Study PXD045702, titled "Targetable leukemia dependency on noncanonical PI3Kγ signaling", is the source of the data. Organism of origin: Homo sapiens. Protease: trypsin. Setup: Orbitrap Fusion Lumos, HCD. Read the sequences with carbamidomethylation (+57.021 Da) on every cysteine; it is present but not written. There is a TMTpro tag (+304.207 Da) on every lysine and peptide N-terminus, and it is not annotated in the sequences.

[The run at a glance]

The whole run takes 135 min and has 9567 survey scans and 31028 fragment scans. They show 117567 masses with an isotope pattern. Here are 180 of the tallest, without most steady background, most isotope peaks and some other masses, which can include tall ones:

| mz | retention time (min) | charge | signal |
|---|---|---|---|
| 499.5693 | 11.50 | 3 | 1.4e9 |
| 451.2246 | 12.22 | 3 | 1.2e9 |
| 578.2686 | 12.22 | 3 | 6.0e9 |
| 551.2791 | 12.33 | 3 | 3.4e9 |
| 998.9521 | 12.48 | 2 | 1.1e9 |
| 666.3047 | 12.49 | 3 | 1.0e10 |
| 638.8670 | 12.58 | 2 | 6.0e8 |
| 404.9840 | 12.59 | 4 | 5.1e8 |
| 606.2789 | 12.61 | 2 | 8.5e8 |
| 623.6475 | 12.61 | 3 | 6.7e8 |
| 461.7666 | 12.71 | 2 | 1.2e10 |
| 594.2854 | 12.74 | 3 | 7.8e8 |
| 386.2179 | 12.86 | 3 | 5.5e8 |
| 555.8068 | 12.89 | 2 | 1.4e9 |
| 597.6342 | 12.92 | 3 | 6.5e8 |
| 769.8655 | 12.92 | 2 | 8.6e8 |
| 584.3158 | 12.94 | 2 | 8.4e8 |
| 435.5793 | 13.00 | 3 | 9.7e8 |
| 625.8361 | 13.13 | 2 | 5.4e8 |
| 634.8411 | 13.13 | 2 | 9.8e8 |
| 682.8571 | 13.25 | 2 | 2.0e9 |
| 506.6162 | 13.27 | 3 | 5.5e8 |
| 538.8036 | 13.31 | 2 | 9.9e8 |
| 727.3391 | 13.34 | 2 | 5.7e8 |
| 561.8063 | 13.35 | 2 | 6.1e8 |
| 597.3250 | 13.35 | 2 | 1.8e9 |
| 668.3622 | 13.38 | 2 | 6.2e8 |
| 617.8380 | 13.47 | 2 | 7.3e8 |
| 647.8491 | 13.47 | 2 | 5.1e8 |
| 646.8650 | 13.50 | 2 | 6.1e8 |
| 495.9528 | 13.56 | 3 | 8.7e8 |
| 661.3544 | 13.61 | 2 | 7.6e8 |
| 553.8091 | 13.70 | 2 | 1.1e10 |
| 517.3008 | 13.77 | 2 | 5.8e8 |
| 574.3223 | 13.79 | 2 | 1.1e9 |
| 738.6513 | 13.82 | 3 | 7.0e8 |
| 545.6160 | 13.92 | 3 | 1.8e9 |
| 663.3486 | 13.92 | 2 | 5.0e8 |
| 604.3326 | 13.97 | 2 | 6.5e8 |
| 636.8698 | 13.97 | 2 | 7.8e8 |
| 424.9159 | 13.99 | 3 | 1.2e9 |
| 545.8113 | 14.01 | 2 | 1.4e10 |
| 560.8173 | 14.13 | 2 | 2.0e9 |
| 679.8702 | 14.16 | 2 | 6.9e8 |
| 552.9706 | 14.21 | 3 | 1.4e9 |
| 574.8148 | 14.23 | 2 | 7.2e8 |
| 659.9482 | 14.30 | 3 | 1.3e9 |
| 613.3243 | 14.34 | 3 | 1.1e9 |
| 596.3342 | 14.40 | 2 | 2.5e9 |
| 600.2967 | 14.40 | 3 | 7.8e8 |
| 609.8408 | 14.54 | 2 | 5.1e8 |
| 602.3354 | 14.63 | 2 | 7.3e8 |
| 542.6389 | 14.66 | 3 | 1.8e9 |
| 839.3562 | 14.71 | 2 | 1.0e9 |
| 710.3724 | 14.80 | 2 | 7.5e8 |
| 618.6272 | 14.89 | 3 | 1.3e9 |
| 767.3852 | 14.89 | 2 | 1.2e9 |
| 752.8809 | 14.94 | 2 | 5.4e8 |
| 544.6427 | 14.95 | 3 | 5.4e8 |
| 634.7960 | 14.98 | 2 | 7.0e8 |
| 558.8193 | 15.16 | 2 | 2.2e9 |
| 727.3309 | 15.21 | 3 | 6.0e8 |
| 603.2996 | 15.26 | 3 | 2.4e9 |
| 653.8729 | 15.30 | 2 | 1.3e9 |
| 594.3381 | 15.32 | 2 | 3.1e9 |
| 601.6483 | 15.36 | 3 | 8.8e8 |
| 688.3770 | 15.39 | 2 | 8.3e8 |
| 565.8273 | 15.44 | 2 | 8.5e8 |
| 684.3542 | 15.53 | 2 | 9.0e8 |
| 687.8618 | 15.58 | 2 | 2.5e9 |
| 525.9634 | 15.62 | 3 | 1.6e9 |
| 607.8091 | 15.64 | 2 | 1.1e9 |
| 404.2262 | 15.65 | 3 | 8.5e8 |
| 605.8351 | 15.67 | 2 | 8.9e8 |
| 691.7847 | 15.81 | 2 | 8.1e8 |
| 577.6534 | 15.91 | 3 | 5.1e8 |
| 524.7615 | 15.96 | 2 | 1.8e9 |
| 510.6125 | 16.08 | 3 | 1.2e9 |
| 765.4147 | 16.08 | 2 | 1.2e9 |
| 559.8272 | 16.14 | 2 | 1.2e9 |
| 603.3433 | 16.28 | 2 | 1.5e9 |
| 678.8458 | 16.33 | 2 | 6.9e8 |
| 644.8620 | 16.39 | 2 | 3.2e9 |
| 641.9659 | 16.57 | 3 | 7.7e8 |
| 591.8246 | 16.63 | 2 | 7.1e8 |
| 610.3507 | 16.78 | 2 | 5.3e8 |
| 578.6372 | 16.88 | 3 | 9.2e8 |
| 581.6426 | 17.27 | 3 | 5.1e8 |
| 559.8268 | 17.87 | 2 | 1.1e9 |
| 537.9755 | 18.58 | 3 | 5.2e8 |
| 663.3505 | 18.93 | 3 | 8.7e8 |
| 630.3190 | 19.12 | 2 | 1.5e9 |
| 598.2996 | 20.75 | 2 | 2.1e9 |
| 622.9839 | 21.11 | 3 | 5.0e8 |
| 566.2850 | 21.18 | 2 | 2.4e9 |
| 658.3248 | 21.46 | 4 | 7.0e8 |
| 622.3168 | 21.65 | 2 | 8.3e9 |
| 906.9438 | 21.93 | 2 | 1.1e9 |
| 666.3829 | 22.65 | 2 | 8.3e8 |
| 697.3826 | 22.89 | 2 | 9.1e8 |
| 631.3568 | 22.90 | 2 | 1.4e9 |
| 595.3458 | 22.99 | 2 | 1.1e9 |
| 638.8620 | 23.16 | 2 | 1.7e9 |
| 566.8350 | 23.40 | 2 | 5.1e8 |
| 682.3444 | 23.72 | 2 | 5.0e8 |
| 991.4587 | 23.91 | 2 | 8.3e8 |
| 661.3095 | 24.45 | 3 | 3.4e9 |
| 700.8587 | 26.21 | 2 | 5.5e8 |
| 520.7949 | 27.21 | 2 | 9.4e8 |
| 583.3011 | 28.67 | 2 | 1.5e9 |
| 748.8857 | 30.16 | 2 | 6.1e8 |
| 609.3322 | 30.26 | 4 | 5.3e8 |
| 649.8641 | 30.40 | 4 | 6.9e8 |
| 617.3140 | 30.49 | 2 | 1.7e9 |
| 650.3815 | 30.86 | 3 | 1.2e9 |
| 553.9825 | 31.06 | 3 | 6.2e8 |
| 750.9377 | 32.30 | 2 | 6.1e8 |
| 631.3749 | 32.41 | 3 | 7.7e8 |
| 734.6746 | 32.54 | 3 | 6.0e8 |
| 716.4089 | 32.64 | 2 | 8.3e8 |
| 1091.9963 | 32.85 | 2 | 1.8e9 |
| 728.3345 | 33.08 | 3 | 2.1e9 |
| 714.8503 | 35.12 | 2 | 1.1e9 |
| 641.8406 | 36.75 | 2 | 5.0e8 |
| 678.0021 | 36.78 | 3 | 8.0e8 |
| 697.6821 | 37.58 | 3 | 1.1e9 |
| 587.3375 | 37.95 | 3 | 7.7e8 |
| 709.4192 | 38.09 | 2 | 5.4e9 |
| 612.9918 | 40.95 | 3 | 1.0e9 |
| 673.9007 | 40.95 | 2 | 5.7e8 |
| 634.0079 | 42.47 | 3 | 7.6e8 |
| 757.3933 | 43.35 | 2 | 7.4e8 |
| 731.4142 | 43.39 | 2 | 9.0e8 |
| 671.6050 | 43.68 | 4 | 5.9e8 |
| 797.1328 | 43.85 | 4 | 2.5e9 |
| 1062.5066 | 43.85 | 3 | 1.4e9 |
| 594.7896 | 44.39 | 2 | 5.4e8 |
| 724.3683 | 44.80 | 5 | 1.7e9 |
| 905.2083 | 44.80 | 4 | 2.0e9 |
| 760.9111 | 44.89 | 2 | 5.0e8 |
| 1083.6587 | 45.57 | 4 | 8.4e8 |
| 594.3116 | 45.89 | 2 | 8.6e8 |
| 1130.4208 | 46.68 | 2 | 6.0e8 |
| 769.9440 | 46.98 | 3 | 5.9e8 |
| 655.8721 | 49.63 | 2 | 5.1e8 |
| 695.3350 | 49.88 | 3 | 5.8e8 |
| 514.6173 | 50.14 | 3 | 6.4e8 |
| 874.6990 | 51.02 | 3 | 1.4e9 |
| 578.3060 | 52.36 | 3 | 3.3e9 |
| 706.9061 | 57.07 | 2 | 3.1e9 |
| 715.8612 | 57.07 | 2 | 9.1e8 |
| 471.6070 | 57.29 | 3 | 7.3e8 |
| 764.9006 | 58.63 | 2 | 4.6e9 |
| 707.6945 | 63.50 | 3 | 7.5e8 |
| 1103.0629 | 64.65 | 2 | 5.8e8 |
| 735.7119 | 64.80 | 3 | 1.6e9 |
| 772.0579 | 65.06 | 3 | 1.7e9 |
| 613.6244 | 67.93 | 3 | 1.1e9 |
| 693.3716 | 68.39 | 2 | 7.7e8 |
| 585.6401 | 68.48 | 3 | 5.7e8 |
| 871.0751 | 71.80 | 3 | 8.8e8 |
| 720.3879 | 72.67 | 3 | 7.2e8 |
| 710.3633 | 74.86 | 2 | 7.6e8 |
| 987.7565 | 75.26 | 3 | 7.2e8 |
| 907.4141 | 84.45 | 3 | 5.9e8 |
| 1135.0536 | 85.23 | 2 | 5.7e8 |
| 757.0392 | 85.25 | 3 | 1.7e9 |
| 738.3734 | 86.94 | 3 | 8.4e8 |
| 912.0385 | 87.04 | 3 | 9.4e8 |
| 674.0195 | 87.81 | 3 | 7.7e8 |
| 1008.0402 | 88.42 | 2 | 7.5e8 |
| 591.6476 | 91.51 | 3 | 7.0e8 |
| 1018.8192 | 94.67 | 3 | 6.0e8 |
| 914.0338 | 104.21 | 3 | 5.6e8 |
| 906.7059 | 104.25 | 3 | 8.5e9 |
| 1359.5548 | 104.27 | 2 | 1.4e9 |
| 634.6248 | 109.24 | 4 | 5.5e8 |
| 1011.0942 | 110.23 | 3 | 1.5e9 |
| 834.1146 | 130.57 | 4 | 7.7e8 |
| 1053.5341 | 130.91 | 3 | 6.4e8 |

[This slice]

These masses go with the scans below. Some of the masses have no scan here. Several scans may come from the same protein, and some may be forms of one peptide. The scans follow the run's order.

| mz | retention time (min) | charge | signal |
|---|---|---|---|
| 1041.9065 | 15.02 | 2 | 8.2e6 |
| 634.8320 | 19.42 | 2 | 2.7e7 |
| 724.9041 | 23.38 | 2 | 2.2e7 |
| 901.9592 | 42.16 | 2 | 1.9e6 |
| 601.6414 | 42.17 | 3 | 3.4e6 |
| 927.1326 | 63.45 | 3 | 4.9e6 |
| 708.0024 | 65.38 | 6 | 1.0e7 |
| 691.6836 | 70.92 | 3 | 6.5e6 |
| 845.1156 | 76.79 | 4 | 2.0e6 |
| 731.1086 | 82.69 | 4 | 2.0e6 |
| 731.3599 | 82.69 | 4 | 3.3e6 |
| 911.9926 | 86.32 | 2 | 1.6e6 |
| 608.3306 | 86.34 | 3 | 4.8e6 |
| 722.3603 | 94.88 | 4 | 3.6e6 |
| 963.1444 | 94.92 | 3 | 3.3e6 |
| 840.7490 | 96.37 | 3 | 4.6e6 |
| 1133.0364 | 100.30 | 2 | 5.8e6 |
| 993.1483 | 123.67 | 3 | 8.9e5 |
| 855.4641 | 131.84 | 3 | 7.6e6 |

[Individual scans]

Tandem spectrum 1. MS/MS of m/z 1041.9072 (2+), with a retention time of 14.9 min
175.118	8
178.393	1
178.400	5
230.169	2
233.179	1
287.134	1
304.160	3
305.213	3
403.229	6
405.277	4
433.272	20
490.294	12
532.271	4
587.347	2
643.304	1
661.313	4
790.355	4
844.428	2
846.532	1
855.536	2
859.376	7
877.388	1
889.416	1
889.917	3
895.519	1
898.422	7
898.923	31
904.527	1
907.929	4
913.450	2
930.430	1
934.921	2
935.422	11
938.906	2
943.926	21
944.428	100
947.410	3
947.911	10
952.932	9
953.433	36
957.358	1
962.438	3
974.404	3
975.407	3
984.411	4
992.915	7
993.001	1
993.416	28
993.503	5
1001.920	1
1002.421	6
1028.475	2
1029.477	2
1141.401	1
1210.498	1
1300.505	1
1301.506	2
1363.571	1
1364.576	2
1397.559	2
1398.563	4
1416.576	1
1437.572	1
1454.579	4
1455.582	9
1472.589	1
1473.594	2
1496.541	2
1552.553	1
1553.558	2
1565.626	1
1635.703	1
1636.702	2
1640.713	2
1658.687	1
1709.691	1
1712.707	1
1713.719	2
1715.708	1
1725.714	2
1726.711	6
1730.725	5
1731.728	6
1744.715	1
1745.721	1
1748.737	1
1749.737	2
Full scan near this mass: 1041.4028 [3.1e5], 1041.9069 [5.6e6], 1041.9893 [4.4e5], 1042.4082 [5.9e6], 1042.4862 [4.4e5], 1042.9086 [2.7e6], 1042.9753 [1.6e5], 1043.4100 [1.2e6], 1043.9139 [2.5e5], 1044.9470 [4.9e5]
Peak labels: 175.118 (y1) | 304.160 (y2) | 403.229 (y3) | 532.271 (y4) | 661.313 (y5) | 790.355 (y6) | 957.358 (y7) | 433.272 (b1) | 490.294 (b2) | 587.347 (b3) | 844.428 (b5) | 287.134 (y2-NH3) | 643.304 (y5-H2O) | 859.376 (y7-H3PO4) | 974.404 (y8-H3PO4) | 1141.401 (y9-H3PO4) | 1552.553 (y13-H3PO4) | 913.450 (b6-H3PO4) | 993.416 (b6-H2O) | 1028.475 (b7-H3PO4) | 405.277 (a1) | 992.915 (precursor-H3PO4^2) | 305.213 (intact tag) | 975.407 (y8-H3PO4 iso1) | 1029.477 (b7-H3PO4 iso1)
Likeliest peptide: QGPPCS[Phospho]DS[Phospho]EEEVER 99%

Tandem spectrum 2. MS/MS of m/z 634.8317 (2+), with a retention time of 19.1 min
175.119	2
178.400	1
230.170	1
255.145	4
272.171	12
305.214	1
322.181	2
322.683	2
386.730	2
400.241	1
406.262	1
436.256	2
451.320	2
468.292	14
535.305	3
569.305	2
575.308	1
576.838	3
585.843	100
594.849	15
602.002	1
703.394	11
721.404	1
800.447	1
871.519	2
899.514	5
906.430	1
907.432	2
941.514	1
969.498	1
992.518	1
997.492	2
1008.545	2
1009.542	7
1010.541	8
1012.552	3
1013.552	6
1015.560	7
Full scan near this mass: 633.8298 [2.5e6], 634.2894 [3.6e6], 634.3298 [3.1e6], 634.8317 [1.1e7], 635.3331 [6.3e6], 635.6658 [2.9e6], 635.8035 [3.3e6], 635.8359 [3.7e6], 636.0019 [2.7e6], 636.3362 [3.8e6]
Peak labels: 175.119 (y1) | 272.171 (y2) | 468.292 (y4) | 406.262 (b1) | 535.305 (b2) | 997.492 (b6) | 255.145 (y2-NH3) | 703.394 (b4-H3PO4) | 800.447 (b5-H3PO4) | 899.514 (b6-H3PO4) | 969.498 (a6) | 585.843 (precursor-H3PO4^2) | 305.214 (intact tag)
Likeliest peptide: TEVS[Phospho]PVPR 99%

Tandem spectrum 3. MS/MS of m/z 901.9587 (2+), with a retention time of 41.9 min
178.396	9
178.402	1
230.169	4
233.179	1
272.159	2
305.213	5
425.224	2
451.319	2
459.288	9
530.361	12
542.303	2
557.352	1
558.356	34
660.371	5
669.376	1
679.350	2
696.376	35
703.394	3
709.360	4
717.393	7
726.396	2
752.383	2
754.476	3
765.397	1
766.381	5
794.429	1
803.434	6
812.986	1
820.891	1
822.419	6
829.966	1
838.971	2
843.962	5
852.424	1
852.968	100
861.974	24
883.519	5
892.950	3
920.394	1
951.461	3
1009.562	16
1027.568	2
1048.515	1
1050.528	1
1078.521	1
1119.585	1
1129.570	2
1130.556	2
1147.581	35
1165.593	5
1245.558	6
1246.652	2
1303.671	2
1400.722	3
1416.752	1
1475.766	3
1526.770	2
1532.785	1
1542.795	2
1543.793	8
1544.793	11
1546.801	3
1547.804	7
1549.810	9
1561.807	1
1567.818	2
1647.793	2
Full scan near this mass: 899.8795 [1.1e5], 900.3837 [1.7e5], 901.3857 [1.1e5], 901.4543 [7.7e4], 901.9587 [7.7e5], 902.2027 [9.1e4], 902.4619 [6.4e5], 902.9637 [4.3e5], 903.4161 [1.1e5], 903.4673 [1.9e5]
Peak labels: 272.159 (y3) | 542.303 (y5) | 696.376 (y7) | 920.394 (y9) | 1245.558 (y12) | 459.288 (b2) | 558.356 (b3) | 754.476 (b5) | 883.519 (b6) | 709.360 (b11^2) | 766.381 (b12^2) | 679.350 (y7-NH3) | 765.397 (y8-H3PO4) | 822.419 (y9-H3PO4) | 951.461 (y10-H3PO4) | 1050.528 (y11-H3PO4) | 1147.581 (y12-H3PO4) | 1246.652 (y13-H3PO4) | 1303.671 (y14-H3PO4) | 1009.562 (b8-H3PO4) | 660.371 (b11-H3PO4^2) | 717.393 (b12-H3PO4^2) | 794.429 (b14-H3PO4^2) | 530.361 (a3) | 852.968 (precursor-H3PO4^2) | 892.950 (precursor-H2O^2) | 425.224 (internal PGRN) | 305.213 (intact tag)
Likeliest peptide: PGVPVEGS[Phospho]PGRNPGV 99%

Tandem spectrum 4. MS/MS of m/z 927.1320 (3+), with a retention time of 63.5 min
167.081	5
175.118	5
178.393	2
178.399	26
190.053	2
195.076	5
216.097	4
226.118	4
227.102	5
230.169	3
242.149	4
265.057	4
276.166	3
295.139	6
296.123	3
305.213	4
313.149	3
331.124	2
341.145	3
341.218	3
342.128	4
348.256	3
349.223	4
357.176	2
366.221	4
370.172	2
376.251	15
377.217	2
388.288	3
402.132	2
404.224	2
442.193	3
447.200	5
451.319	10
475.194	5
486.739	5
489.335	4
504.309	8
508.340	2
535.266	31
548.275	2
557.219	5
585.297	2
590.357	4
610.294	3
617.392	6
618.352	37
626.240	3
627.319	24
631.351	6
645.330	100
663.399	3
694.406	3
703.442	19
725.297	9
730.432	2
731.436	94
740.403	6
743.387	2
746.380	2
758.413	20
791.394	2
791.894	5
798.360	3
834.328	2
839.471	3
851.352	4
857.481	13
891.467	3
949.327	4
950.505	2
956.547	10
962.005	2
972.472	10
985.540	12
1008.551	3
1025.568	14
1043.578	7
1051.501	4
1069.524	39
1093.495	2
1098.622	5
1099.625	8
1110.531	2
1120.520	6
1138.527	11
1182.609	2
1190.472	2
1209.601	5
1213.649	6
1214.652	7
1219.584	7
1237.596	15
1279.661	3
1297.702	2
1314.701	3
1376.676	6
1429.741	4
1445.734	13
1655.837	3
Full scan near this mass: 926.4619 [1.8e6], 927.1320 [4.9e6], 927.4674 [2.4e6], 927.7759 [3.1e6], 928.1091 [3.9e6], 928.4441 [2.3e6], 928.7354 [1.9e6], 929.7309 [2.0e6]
Peak labels: 175.118 (y1) | 276.166 (y2) | 404.224 (y3) | 548.275 (y5) | 645.330 (y6) | 758.413 (y7) | 857.481 (y8) | 985.540 (y9) | 1098.622 (y10) | 1213.649 (y11) | 1314.701 (y12) | 376.251 (b1) | 504.309 (b2) | 618.352 (b3) | 731.436 (b4) | 956.547 (b6) | 627.319 (y6-H2O) | 740.403 (y7-H2O) | 839.471 (y8-H2O) | 1025.568 (b7-H3PO4) | 348.256 (a1) | 590.357 (a3) | 703.442 (a4) | 216.097 (internal NT) | 226.118 (internal PQ) | 227.102 (internal PE) | 242.149 (internal LQ) | 265.057 (internal S[Phospho]P) | 331.124 (internal NTD) | 341.145 (internal PEN) | 341.218 (internal LQV) | 357.176 (internal DLQ) | 370.172 (internal PGSQ) | 442.193 (internal PENT) | 557.219 (internal PENTD) | 305.213 (intact tag) | 1099.625 (y10 iso1) | 1214.652 (y11 iso1)
Likeliest peptide: AQNLPQS[Phospho]PENTDLQVIPGSQTR as its M+2 isotope 70%; AQNLPQSPENT[Phospho]DLQVIPGSQTR as its M+2 isotope 25%
Same sequence; the site is what is uncertain.

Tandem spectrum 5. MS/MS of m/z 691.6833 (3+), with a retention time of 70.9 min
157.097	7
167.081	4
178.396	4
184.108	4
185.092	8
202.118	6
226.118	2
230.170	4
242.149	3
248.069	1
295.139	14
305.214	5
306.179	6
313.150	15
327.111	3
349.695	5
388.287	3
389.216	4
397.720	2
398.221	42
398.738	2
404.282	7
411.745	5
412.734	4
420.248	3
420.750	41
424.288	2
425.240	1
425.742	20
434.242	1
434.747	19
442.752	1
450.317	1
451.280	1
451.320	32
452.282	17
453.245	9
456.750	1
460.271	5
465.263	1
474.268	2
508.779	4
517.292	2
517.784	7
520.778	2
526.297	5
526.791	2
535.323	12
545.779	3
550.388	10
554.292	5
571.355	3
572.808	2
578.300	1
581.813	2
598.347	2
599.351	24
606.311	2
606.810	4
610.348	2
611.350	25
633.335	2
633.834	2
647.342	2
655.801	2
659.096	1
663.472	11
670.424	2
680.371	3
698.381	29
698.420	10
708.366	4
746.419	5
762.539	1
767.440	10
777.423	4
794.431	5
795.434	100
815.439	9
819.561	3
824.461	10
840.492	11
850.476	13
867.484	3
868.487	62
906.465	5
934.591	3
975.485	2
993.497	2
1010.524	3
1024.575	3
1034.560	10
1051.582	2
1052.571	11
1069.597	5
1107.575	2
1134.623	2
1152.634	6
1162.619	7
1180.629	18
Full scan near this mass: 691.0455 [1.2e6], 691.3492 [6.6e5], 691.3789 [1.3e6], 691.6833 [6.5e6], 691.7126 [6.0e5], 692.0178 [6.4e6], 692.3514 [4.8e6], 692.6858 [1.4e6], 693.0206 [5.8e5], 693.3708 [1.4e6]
Peak labels: 451.320 (y1) | 611.350 (y2) | 306.179 (y2^2) | 698.381 (y3) | 349.695 (y3^2) | 795.434 (y4) | 398.221 (y4^2) | 1010.524 (y6) | 1107.575 (y7) | 554.292 (y7^2) | 452.282 (b1) | 599.351 (b2) | 698.420 (b3) | 680.371 (y3-H2O) | 777.423 (y4-H2O) | 389.216 (y4-H2O^2) | 906.465 (y5-NH3) | 453.245 (y5-H2O^2) | 993.497 (y6-NH3) | 545.779 (y7-NH3^2) | 767.440 (b4-H3PO4) | 868.487 (b5-H3PO4) | 1052.571 (b7-H3PO4) | 1180.629 (b8-H3PO4) | 424.288 (a1) | 571.355 (a2) | 670.424 (a3) | 157.097 (internal PS-CO) | 167.081 (internal PS-H2O) | 185.092 (internal PS) | 226.118 (internal QP) | 248.069 (internal SC) | 295.139 (internal PSQ-H2O) | 313.150 (internal PSQ) | 305.214 (intact tag)
Likeliest peptide: FFVS[Phospho]TPSQPSCK 75%; FFVST[Phospho]PSQPSCK 25%
Same sequence; the site is what is uncertain.

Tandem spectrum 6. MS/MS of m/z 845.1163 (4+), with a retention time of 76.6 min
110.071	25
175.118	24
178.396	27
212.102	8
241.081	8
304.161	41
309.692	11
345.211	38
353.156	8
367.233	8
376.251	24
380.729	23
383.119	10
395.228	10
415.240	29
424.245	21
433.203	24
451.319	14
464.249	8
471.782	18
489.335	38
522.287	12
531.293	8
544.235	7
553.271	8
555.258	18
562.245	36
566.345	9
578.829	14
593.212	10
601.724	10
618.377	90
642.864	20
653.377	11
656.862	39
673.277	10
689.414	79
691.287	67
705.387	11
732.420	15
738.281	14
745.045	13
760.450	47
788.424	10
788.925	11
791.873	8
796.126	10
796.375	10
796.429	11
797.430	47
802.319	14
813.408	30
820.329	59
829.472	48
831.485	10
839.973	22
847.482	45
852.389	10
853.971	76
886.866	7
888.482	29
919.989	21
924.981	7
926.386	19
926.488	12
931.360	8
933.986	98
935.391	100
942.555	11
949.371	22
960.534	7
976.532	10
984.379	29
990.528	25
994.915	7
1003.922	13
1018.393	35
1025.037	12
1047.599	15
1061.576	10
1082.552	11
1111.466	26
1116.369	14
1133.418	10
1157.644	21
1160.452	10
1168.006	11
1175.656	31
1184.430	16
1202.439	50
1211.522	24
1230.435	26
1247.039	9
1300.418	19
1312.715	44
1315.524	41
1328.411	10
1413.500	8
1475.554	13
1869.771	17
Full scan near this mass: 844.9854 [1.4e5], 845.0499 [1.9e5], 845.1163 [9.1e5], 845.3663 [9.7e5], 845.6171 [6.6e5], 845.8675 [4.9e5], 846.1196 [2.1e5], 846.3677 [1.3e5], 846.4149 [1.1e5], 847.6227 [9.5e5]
Peak labels: 175.118 (y1) | 304.161 (y2) | 433.203 (y3) | 562.245 (y4) | 691.287 (y5) | 820.329 (y6) | 949.371 (y7) | 1116.369 (y8) | 376.251 (b1) | 489.335 (b2) | 618.377 (b3) | 689.414 (b4) | 760.450 (b5) | 847.482 (b6) | 1047.599 (b8) | 1175.656 (b9) | 1312.715 (b10) | 656.862 (b10^2) | 705.387 (b11^2) | 797.430 (b13^2) | 853.971 (b14^2) | 933.986 (b15^2) | 990.528 (b16^2) | 544.235 (y4-H2O) | 673.277 (y5-H2O) | 802.319 (y6-H2O) | 931.360 (y7-H2O) | 1018.393 (y8-H3PO4) | 1133.418 (y9-H3PO4) | 1300.418 (y10-H3PO4) | 1413.500 (y11-H3PO4) | 984.379 (y16-H3PO4^2) | 1160.452 (y19-H3PO4^2) | 829.472 (b6-H2O) | 942.555 (b7-H2O) | 1157.644 (b9-H2O) | 788.424 (b13-H2O^2) | 924.981 (b15-H2O^2) | 1025.037 (b17-H3PO4^2) | 1082.552 (b18-H3PO4^2) | 353.156 (internal SQH) | 395.228 (internal PPSL) | 555.258 (internal PPSLC) | 110.071 (immonium H) | 788.925 (b13-H2O^2 iso1)
Likeliest peptide: ALEAASLSQHPPSLCIS[Phospho]DS[Phospho]EEEEEER 99%

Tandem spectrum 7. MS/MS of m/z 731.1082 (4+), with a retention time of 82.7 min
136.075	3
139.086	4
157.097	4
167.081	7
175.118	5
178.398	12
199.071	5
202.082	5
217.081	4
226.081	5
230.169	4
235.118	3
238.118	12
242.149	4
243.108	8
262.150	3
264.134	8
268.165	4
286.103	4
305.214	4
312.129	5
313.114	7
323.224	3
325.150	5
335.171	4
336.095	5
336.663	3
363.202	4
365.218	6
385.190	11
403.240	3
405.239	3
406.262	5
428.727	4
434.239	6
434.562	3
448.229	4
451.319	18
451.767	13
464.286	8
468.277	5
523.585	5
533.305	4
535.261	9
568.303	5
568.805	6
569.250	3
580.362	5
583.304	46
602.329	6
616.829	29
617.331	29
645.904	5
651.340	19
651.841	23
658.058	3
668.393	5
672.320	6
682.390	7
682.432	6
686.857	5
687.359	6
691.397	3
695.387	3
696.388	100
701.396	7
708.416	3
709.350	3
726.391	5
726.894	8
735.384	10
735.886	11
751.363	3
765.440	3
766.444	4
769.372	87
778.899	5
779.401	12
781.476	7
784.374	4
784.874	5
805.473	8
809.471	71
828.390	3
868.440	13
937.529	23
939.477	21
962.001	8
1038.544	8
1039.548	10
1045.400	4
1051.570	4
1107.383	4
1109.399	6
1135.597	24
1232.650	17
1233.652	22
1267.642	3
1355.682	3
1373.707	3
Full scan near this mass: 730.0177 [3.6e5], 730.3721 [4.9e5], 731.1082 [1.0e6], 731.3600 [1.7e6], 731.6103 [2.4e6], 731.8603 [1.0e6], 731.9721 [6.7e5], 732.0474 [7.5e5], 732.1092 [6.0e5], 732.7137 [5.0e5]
Peak labels: 175.118 (y1) | 262.150 (y2) | 448.229 (y3) | 535.261 (y4) | 672.320 (y5) | 336.663 (y5^2) | 769.372 (y6) | 385.190 (y6^2) | 868.440 (y7) | 939.477 (y8) | 1038.544 (y9) | 1135.597 (y10) | 568.303 (y10^2) | 1232.650 (y11) | 616.829 (y11^2) | 784.374 (y14^2) | 468.277 (b1) | 583.304 (b2) | 696.388 (b3) | 809.471 (b4) | 937.529 (b5) | 1051.570 (b6) | 1267.642 (b8) | 751.363 (y6-H2O) | 651.340 (y12-H3PO4^2) | 686.857 (y13-H3PO4^2) | 735.384 (y14-H3PO4^2) | 778.899 (y15-H3PO4^2) | 668.393 (a3) | 781.476 (a4) | 199.071 (internal SE-H2O) | 202.082 (internal NS) | 217.081 (internal SE) | 235.118 (internal PH) | 242.149 (internal IQ) | 243.108 (internal QN) | 268.165 (internal PVA) | 336.095 (internal PAS[Phospho]) | 365.218 (internal PPVA) | 464.286 (internal PPVAV) | 136.075 (immonium Y) | 305.214 (intact tag) | 568.805 (y10^2 iso1) | 617.331 (y11^2 iso1) | 651.841 (y12-H3PO4^2 iso1) | 687.359 (y13-H3PO4^2 iso1) | 735.886 (y14-H3PO4^2 iso1) | 784.874 (y14^2 iso1) | 1039.548 (y9 iso1) | 1233.652 (y11 iso1)
Likeliest peptide: YDLIQNSESPAS[Phospho]PPVAVPHSWSR 99%

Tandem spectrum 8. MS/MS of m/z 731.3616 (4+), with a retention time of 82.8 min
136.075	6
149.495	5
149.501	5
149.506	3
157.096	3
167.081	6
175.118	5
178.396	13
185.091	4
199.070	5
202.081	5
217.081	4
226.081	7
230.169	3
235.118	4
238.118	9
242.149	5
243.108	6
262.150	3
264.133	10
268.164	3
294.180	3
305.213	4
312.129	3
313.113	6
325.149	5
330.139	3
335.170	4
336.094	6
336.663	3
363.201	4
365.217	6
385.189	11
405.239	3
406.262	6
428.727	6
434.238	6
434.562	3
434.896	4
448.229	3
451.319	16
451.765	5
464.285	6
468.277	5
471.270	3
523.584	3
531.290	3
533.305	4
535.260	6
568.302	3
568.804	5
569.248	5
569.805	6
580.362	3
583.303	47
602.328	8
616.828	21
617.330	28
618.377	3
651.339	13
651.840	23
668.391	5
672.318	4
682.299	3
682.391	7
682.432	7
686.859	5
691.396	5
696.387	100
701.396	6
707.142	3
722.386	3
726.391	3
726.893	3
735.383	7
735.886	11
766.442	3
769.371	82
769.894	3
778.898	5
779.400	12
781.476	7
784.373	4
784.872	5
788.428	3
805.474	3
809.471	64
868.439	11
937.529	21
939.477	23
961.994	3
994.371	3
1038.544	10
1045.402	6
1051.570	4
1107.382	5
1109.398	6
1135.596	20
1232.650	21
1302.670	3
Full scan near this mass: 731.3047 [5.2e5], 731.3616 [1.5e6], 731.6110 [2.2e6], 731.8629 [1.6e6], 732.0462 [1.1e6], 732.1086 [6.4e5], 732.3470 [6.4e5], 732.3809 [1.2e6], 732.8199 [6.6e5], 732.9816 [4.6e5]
Peak labels: 175.118 (y1) | 262.150 (y2) | 448.229 (y3) | 535.260 (y4) | 672.318 (y5) | 336.663 (y5^2) | 769.371 (y6) | 385.189 (y6^2) | 868.439 (y7) | 939.477 (y8) | 1038.544 (y9) | 1135.596 (y10) | 568.302 (y10^2) | 1232.650 (y11) | 616.828 (y11^2) | 784.373 (y14^2) | 468.277 (b1) | 583.303 (b2) | 696.387 (b3) | 809.471 (b4) | 937.529 (b5) | 1051.570 (b6) | 651.339 (y12-H3PO4^2) | 686.859 (y13-H3PO4^2) | 735.383 (y14-H3PO4^2) | 778.898 (y15-H3PO4^2) | 668.391 (a3) | 781.476 (a4) | 157.096 (internal SP-CO) | 167.081 (internal SP-H2O) | 185.091 (internal SP) | 199.070 (internal SE-H2O) | 202.081 (internal NS) | 217.081 (internal SE) | 235.118 (internal PH) | 242.149 (internal IQ) | 243.108 (internal QN) | 268.164 (internal PVA) | 294.180 (internal PPV) | 312.129 (internal QNS-H2O) | 330.139 (internal QNS) | 336.094 (internal PAS[Phospho]) | 365.217 (internal PPVA) | 464.285 (internal PPVAV) | 136.075 (immonium Y) | 305.213 (intact tag) | 568.804 (y10^2 iso1) | 617.330 (y11^2 iso1) | 651.840 (y12-H3PO4^2 iso1) | 735.886 (y14-H3PO4^2 iso1) | 779.400 (y15-H3PO4^2 iso1) | 784.872 (y14^2 iso1)
Likeliest peptide: YDLIQNSESPAS[Phospho]PPVAVPHSWSR as its M+1 isotope 99%

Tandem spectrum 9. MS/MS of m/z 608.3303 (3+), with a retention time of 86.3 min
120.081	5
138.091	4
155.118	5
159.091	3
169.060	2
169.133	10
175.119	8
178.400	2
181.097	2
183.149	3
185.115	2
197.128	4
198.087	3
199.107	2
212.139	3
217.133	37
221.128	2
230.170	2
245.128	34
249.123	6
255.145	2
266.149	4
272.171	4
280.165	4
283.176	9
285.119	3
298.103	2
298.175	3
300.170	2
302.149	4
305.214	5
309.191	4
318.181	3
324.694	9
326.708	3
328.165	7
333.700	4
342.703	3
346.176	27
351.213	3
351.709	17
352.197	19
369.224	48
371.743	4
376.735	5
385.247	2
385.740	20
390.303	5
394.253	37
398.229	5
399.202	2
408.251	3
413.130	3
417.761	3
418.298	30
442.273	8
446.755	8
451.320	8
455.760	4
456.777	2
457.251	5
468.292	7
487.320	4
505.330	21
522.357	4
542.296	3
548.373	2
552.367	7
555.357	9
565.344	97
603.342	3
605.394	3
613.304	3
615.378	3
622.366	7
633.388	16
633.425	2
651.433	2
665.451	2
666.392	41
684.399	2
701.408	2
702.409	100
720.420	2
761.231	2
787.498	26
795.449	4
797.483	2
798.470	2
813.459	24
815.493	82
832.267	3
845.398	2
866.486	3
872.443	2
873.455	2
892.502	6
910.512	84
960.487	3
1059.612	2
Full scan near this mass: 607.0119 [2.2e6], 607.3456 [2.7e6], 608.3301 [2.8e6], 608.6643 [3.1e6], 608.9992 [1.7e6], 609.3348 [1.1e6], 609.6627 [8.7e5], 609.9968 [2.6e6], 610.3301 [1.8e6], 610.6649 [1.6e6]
Peak labels: 175.119 (y1) | 272.171 (y2) | 369.224 (y3) | 185.115 (y3^2) | 468.292 (y4) | 565.344 (y5) | 283.176 (y5^2) | 666.392 (y6) | 333.700 (y6^2) | 813.459 (y7) | 910.512 (y8) | 455.760 (y8^2) | 418.298 (b1) | 505.330 (b2) | 633.388 (b3) | 255.145 (y2-NH3) | 351.213 (y3-H2O) | 352.197 (y3-NH3) | 324.694 (y6-H2O^2) | 795.449 (y7-H2O) | 398.229 (y7-H2O^2) | 892.502 (y8-H2O) | 446.755 (y8-H2O^2) | 487.320 (b2-H2O) | 615.378 (b3-H2O) | 702.409 (b4-H3PO4) | 815.493 (b5-H3PO4) | 1059.612 (b7-H3PO4) | 390.303 (a1) | 605.394 (a3) | 169.133 (internal PV-CO) | 181.097 (internal TP-H2O) | 197.128 (internal PV) | 199.107 (internal TP) | 217.133 (internal PF-CO) | 221.128 (internal FT-CO) | 245.128 (internal PF) | 249.123 (internal FT) | 280.165 (internal TPV-H2O) | 298.175 (internal TPV) | 328.165 (internal PFT-H2O) | 346.176 (internal PFT) | 542.296 (internal PFTPV) | 120.081 (immonium F) | 305.214 (intact tag)
Likeliest peptide: LSQS[Phospho]IPFTPVPPR 99%

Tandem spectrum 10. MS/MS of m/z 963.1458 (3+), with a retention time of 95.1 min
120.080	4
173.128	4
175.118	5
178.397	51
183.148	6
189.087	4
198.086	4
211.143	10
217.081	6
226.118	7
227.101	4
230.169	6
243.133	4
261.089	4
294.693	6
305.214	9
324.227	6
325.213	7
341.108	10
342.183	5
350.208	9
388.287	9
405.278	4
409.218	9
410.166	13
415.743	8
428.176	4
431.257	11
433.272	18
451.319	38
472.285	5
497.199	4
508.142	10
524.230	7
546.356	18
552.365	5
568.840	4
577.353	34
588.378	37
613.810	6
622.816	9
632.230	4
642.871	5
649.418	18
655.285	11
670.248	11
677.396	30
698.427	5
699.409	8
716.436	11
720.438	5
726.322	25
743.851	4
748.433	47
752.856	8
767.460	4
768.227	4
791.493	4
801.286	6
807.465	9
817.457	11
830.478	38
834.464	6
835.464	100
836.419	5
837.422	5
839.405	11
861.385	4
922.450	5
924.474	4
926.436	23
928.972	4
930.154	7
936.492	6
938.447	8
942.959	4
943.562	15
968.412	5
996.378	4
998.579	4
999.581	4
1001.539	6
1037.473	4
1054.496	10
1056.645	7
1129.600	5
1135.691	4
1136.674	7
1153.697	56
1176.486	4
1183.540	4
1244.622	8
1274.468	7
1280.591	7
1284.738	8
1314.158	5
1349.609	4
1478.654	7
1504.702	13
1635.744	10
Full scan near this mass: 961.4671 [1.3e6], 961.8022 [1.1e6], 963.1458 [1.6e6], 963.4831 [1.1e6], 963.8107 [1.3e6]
Peak labels: 451.319 (y1) | 588.378 (y2) | 294.693 (y2^2) | 716.436 (y3) | 830.478 (y4) | 415.743 (y4^2) | 943.562 (y5) | 472.285 (y5^2) | 1056.645 (y6) | 1153.697 (y7) | 577.353 (y7^2) | 1284.738 (y8) | 642.871 (y8^2) | 433.272 (b1) | 546.356 (b2) | 677.396 (b3) | 748.433 (b4) | 835.464 (b5) | 698.427 (y3-H2O) | 699.409 (y3-NH3) | 350.208 (y3-NH3^2) | 1136.674 (y7-NH3) | 568.840 (y7-NH3^2) | 928.972 (y13-H3PO4^2) | 817.457 (b5-H2O) | 1001.539 (b7-H3PO4) | 1129.600 (b8-H3PO4) | 1244.622 (b9-H3PO4) | 1504.702 (b11-H3PO4) | 1635.744 (b12-H3PO4) | 405.278 (a1) | 720.438 (a4) | 807.465 (a5) | 930.154 (precursor-H3PO4^3) | 183.148 (internal PL-CO) | 211.143 (internal PL) | 261.089 (internal ME) | 324.227 (internal PLI) | 342.183 (internal MPL) | 508.142 (internal PS[Phospho]QD) | 768.227 (internal PS[Phospho]QDME) | 305.214 (intact tag)
Likeliest peptide: QLMASPS[Phospho]QDMEMPLINQHK as its M+1 isotope 95%

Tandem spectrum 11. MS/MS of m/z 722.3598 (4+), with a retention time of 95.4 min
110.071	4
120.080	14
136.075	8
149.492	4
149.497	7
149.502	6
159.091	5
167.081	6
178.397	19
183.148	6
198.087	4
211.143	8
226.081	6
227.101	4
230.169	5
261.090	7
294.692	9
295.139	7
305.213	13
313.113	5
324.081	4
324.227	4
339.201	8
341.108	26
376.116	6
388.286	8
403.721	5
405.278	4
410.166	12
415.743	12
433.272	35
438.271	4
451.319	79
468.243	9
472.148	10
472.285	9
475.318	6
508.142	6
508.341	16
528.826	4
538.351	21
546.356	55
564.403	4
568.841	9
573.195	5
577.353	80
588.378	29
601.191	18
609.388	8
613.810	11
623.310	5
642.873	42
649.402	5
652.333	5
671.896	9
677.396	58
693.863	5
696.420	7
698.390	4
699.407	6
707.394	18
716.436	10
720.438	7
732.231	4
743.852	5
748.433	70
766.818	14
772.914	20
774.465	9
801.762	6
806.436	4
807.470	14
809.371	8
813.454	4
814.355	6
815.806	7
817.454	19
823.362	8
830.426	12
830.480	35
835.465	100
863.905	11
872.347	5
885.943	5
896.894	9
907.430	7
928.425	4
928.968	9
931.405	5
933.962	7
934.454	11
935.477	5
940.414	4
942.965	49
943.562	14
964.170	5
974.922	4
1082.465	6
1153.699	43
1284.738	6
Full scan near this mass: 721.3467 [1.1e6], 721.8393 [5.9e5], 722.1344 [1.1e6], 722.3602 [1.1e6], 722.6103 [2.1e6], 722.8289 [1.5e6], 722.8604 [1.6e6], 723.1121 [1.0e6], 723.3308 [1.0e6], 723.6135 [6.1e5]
Peak labels: 451.319 (y1) | 588.378 (y2) | 294.692 (y2^2) | 716.436 (y3) | 830.480 (y4) | 415.743 (y4^2) | 943.562 (y5) | 472.285 (y5^2) | 528.826 (y6^2) | 1153.699 (y7) | 577.353 (y7^2) | 1284.738 (y8) | 642.873 (y8^2) | 707.394 (y9^2) | 772.914 (y10^2) | 830.426 (y11^2) | 433.272 (b1) | 546.356 (b2) | 677.396 (b3) | 748.433 (b4) | 835.465 (b5) | 699.407 (y3-NH3) | 813.454 (y4-NH3) | 568.841 (y7-NH3^2) | 698.390 (y9-H2O^2) | 885.943 (y12-NH3^2) | 928.968 (y13-H3PO4^2) | 817.454 (b5-H2O) | 405.278 (a1) | 649.402 (a3) | 720.438 (a4) | 807.470 (a5) | 183.148 (internal PL-CO) | 211.143 (internal PL) | 261.090 (internal ME) | 324.227 (internal PLI) | 376.116 (internal DME) | 438.271 (internal PLIN) | 508.142 (internal PS[Phospho]QD) | 110.071 (immonium H) | 305.213 (intact tag)
Likeliest peptide: QLMASPS[Phospho]QDMEMPLINQHK 95%

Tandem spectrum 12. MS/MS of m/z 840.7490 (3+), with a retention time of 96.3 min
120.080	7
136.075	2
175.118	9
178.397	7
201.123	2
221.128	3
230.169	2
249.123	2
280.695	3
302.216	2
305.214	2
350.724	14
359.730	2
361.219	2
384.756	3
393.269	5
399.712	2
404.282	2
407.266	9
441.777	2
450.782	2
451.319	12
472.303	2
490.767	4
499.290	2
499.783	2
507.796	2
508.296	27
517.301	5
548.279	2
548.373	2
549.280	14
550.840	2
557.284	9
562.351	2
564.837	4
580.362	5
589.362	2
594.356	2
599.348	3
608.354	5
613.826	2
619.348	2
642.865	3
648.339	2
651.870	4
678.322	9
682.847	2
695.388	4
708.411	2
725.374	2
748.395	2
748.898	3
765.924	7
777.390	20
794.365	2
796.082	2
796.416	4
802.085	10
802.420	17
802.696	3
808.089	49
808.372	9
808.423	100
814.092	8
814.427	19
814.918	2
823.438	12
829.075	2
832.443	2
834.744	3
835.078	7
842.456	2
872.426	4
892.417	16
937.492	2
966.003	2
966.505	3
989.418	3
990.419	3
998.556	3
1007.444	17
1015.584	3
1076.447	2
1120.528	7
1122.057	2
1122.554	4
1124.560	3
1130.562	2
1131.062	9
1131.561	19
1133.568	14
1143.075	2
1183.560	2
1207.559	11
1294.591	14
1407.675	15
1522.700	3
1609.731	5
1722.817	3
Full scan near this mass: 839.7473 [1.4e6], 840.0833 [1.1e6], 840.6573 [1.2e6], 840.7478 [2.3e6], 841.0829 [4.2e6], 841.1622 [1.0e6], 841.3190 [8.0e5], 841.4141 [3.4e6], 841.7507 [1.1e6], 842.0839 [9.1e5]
Peak labels: 175.118 (y1) | 361.219 (y3) | 549.280 (y5) | 678.322 (y6) | 777.390 (y7) | 892.417 (y8) | 1007.444 (y9) | 1120.528 (y10) | 1207.559 (y11) | 1294.591 (y12) | 1407.675 (y13) | 1522.700 (y14) | 1609.731 (y15) | 1722.817 (y16) | 404.282 (b1) | 280.695 (b2^2) | 399.712 (b4^2) | 557.284 (b7^2) | 613.826 (b8^2) | 814.918 (b12^2) | 872.426 (b13^2) | 990.419 (y9-NH3) | 350.724 (b4-H3PO4^2) | 407.266 (b5-H3PO4^2) | 450.782 (b6-H3PO4^2) | 490.767 (b6-H2O^2) | 1015.584 (b7-H3PO4) | 508.296 (b7-H3PO4^2) | 548.279 (b7-H2O^2) | 564.837 (b8-H3PO4^2) | 608.354 (b9-H3PO4^2) | 648.339 (b9-H2O^2) | 651.870 (b10-H3PO4^2) | 708.411 (b11-H3PO4^2) | 748.395 (b11-H2O^2) | 765.924 (b12-H3PO4^2) | 823.438 (b13-H3PO4^2) | 937.492 (b15-H3PO4^2) | 966.003 (b16-H3PO4^2) | 808.089 (precursor-H3PO4^3) | 834.744 (precursor-H2O^3) | 835.078 (precursor-NH3^3) | 201.123 (internal LS) | 305.214 (intact tag) | 748.898 (b11-H2O^2 iso1) | 808.423 (precursor-H3PO4^3 iso1) | 966.505 (b16-H3PO4^2 iso1)
Likeliest peptide: VRAS[Phospho]LSDLSSLDDVEGMSVR 99%

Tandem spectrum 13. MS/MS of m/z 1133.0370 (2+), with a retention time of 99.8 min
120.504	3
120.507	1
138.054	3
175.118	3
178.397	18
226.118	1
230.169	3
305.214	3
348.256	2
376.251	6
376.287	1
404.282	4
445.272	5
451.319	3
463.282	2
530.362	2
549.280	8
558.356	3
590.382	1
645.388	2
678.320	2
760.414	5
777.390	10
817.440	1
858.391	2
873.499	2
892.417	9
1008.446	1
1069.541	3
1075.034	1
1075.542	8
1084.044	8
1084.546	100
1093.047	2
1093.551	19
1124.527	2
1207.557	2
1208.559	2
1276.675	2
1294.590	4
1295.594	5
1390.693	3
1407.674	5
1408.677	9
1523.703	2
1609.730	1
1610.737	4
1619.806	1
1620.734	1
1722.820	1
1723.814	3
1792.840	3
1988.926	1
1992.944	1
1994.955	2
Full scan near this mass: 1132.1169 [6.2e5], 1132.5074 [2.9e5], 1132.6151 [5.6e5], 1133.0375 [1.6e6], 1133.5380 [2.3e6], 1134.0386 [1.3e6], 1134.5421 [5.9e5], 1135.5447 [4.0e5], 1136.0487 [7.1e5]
Against scan 12, the neutral mass is about 255.17 Da lighter. The peaks in common include scan 12's y6, y7, y8, y11, y12, y13, y15 and y16.
Peak labels: 175.118 (y1) | 549.280 (y5) | 678.320 (y6) | 777.390 (y7) | 892.417 (y8) | 1207.557 (y11) | 1294.590 (y12) | 1407.674 (y13) | 1609.730 (y15) | 1722.820 (y16) | 376.251 (b1) | 858.391 (b5) | 445.272 (b2-H3PO4) | 558.356 (b3-H3PO4) | 645.388 (b4-H3PO4) | 760.414 (b5-H3PO4) | 873.499 (b6-H3PO4) | 1390.693 (b11-H3PO4) | 348.256 (a1) | 1084.044 (precursor-H3PO4^2) | 1124.527 (precursor-NH3^2) | 305.214 (intact tag) | 1208.559 (y11 iso1) | 1295.594 (y12 iso1)
Likeliest peptide: AS[Phospho]LSDLSSLDDVEGMSVR 98%

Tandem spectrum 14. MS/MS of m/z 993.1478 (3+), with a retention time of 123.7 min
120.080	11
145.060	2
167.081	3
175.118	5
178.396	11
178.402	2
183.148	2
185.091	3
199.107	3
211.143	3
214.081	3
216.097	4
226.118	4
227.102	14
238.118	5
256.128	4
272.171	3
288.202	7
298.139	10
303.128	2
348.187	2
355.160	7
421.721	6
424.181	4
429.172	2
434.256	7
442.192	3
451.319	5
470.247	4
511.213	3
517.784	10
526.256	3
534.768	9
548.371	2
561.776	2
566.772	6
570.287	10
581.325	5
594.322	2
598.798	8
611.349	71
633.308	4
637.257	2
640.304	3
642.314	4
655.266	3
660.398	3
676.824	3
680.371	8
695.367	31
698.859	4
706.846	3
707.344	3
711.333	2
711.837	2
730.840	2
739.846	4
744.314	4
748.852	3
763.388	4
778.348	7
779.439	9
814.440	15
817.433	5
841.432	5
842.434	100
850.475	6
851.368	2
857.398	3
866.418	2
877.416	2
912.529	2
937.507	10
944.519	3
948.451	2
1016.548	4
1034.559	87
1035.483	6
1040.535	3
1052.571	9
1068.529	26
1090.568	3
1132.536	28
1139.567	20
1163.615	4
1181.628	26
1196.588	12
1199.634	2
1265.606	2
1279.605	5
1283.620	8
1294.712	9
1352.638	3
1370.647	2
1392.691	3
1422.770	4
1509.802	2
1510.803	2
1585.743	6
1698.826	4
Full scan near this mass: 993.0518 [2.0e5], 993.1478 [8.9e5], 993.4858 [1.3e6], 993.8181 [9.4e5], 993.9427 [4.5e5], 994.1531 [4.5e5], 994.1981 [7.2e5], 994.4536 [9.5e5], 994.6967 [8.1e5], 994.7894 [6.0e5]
Peak labels: 175.118 (y1) | 288.202 (y2) | 611.349 (y5) | 778.348 (y6) | 877.416 (y7) | 948.451 (y8) | 1035.483 (y9) | 1132.536 (y10) | 566.772 (y10^2) | 1279.605 (y11) | 640.304 (y11^2) | 1392.691 (y12) | 434.256 (b1) | 581.325 (b2) | 695.367 (b3) | 842.434 (b4) | 1068.529 (b6) | 1139.567 (b7) | 1196.588 (b8) | 1283.620 (b9) | 1370.647 (b10) | 1585.743 (b13) | 1698.826 (b14) | 594.322 (y5-NH3) | 680.371 (y6-H3PO4) | 779.439 (y7-H3PO4) | 850.475 (y8-H3PO4) | 937.507 (y9-H3PO4) | 1034.559 (y10-H3PO4) | 517.784 (y10-H3PO4^2) | 1181.628 (y11-H3PO4) | 1294.712 (y12-H3PO4) | 1422.770 (y14-H3PO4) | 1509.802 (y15-H3PO4) | 1265.606 (b9-H2O) | 1352.638 (b10-H2O) | 814.440 (a4) | 1040.535 (a6) | 145.060 (internal GS) | 167.081 (internal PS-H2O) | 185.091 (internal PS) | 199.107 (internal PE-CO) | 216.097 (internal AGS) | 227.102 (internal PE) | 238.118 (internal PSA-H2O) | 256.128 (internal PSA) | 298.139 (internal PEA) | 303.128 (internal AGSS) | 355.160 (internal PEAG) | 442.192 (internal PEAGS) | 120.080 (immonium F) | 1510.803 (y15-H3PO4 iso1)
Likeliest peptide: EFNFPEAGSSSGALFPSAVS[Phospho]PPELR 99%

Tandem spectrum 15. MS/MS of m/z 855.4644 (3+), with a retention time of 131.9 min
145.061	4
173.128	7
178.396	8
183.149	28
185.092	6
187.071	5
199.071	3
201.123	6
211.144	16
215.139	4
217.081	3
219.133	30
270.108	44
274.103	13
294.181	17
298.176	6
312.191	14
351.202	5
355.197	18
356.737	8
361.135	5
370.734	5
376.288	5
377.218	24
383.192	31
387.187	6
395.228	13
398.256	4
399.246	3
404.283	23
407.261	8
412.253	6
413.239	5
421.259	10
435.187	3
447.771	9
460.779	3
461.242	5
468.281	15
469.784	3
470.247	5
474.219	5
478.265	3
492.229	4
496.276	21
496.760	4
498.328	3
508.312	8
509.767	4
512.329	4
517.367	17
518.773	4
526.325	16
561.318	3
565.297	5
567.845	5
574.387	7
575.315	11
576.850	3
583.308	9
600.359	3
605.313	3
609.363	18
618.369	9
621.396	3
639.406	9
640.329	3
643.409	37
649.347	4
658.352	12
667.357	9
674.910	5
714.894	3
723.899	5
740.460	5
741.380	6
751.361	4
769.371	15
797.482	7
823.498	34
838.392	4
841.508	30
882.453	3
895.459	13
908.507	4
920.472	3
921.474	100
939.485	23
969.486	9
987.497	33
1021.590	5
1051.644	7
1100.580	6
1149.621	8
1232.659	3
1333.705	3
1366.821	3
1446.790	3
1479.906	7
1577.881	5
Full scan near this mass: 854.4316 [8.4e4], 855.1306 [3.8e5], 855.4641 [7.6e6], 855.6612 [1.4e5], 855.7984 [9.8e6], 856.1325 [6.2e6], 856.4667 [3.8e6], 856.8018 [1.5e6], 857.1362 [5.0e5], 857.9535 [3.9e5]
Peak labels: 219.133 (y2) | 492.229 (y5) | 605.313 (y6) | 987.497 (y10) | 1100.580 (y11) | 404.283 (b1) | 517.367 (b2) | 574.387 (b3) | 741.380 (b4) | 939.485 (b6) | 1149.621 (b8) | 1577.881 (b12) | 201.123 (y2-H2O) | 387.187 (y4-H2O) | 474.219 (y5-H2O) | 969.486 (y10-H2O) | 643.409 (b4-H3PO4) | 740.460 (b5-H3PO4) | 841.508 (b6-H3PO4) | 921.474 (b6-H2O) | 1051.644 (b8-H3PO4) | 1232.659 (b9-H2O) | 1333.705 (b10-H2O) | 1366.821 (b11-H3PO4) | 1446.790 (b11-H2O) | 1479.906 (b12-H3PO4) | 376.288 (a1) | 270.108 (internal PGD) | 274.103 (internal SGE) | 294.181 (internal TPL-H2O) | 312.191 (internal TPL) | 361.135 (internal SGES) | 383.192 (internal LPGD) | 413.239 (internal TPLT) | 496.276 (internal PGDLL) | 526.325 (internal PLTTL) | 583.308 (internal PGDLLS) | 639.406 (internal PLTTLL)
Likeliest peptide: VIGS[Phospho]PTPLTTLLPGDLLSGESL 99%

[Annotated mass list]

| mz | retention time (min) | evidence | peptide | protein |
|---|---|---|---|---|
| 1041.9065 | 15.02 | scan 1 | QGPPCS[Phospho]DS[Phospho]EEEVER | RRP8 |
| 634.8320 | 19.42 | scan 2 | TEVS[Phospho]PVPR | RRP8 |
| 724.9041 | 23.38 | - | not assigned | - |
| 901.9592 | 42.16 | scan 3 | PGVPVEGS[Phospho]PGRNPGV | CNNM3 |
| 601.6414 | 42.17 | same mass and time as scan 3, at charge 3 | PGVPVEGS[Phospho]PGRNPGV | CNNM3 |
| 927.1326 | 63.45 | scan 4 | AQNLPQS[Phospho]PENTDLQVIPGSQTR as its M+2 isotope (site uncertain) | CNNM3 |
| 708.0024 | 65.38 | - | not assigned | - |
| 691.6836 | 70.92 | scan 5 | FFVS[Phospho]TPSQPSCK (site uncertain) | TRPM7 |
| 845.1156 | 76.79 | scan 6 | ALEAASLSQHPPSLCIS[Phospho]DS[Phospho]EEEEEER | RRP8 |
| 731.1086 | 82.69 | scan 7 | YDLIQNSESPAS[Phospho]PPVAVPHSWSR | TNRC6C |
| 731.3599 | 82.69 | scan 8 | YDLIQNSESPAS[Phospho]PPVAVPHSWSR as its M+1 isotope | TNRC6C |
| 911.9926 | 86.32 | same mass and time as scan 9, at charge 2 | LSQS[Phospho]IPFTPVPPR | TRPM7 |
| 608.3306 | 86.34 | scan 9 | LSQS[Phospho]IPFTPVPPR | TRPM7 |
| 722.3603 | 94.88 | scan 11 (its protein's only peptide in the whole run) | QLMASPS[Phospho]QDMEMPLINQHK | ROR2 (rests on one peptide) |
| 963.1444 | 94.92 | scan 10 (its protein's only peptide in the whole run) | QLMASPS[Phospho]QDMEMPLINQHK as its M+1 isotope | ROR2 (rests on one peptide) |
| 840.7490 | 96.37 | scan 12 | VRAS[Phospho]LSDLSSLDDVEGMSVR | RNF34 |
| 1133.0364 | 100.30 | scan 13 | AS[Phospho]LSDLSSLDDVEGMSVR | RNF34 |
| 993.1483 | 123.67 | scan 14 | EFNFPEAGSSSGALFPSAVS[Phospho]PPELR | TRPM7 |
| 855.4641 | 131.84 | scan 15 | VIGS[Phospho]PTPLTTLLPGDLLSGESL | TNRC6C |

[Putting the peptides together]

- Scans 1, 2 and 6: 3 peptides of Ribosomal RNA-processing protein 8 (RRP8, O43159). These scans cover residues 46-71, 99-112 and 220-227 of its 456 residues.
- Scans 3 and 4: 2 peptides of Metal transporter CNNM3 (CNNM3, Q8NE01). These scans cover residues 655-676 and 693-707 of its 707 residues.
- Scans 5, 9 and 14: 3 peptides of Transient receptor potential cation channel subfamily M member 7 (TRPM7, Q96QT4). These scans cover residues 1342-1366, 1401-1412 and 1566-1578 of its 1865 residues.
- Scans 7, 8 and 15: 2 peptides of Trinucleotide repeat-containing gene 6C protein (TNRC6C, Q9HCJ0). These scans cover residues 1554-1576 and 1915-1936 of its 1936 residues.
- Scans 12 and 13: 2 peptides of E3 ubiquitin-protein ligase RNF34 (RNF34, Q969K3). These scans cover residues 251-270 of its 372 residues.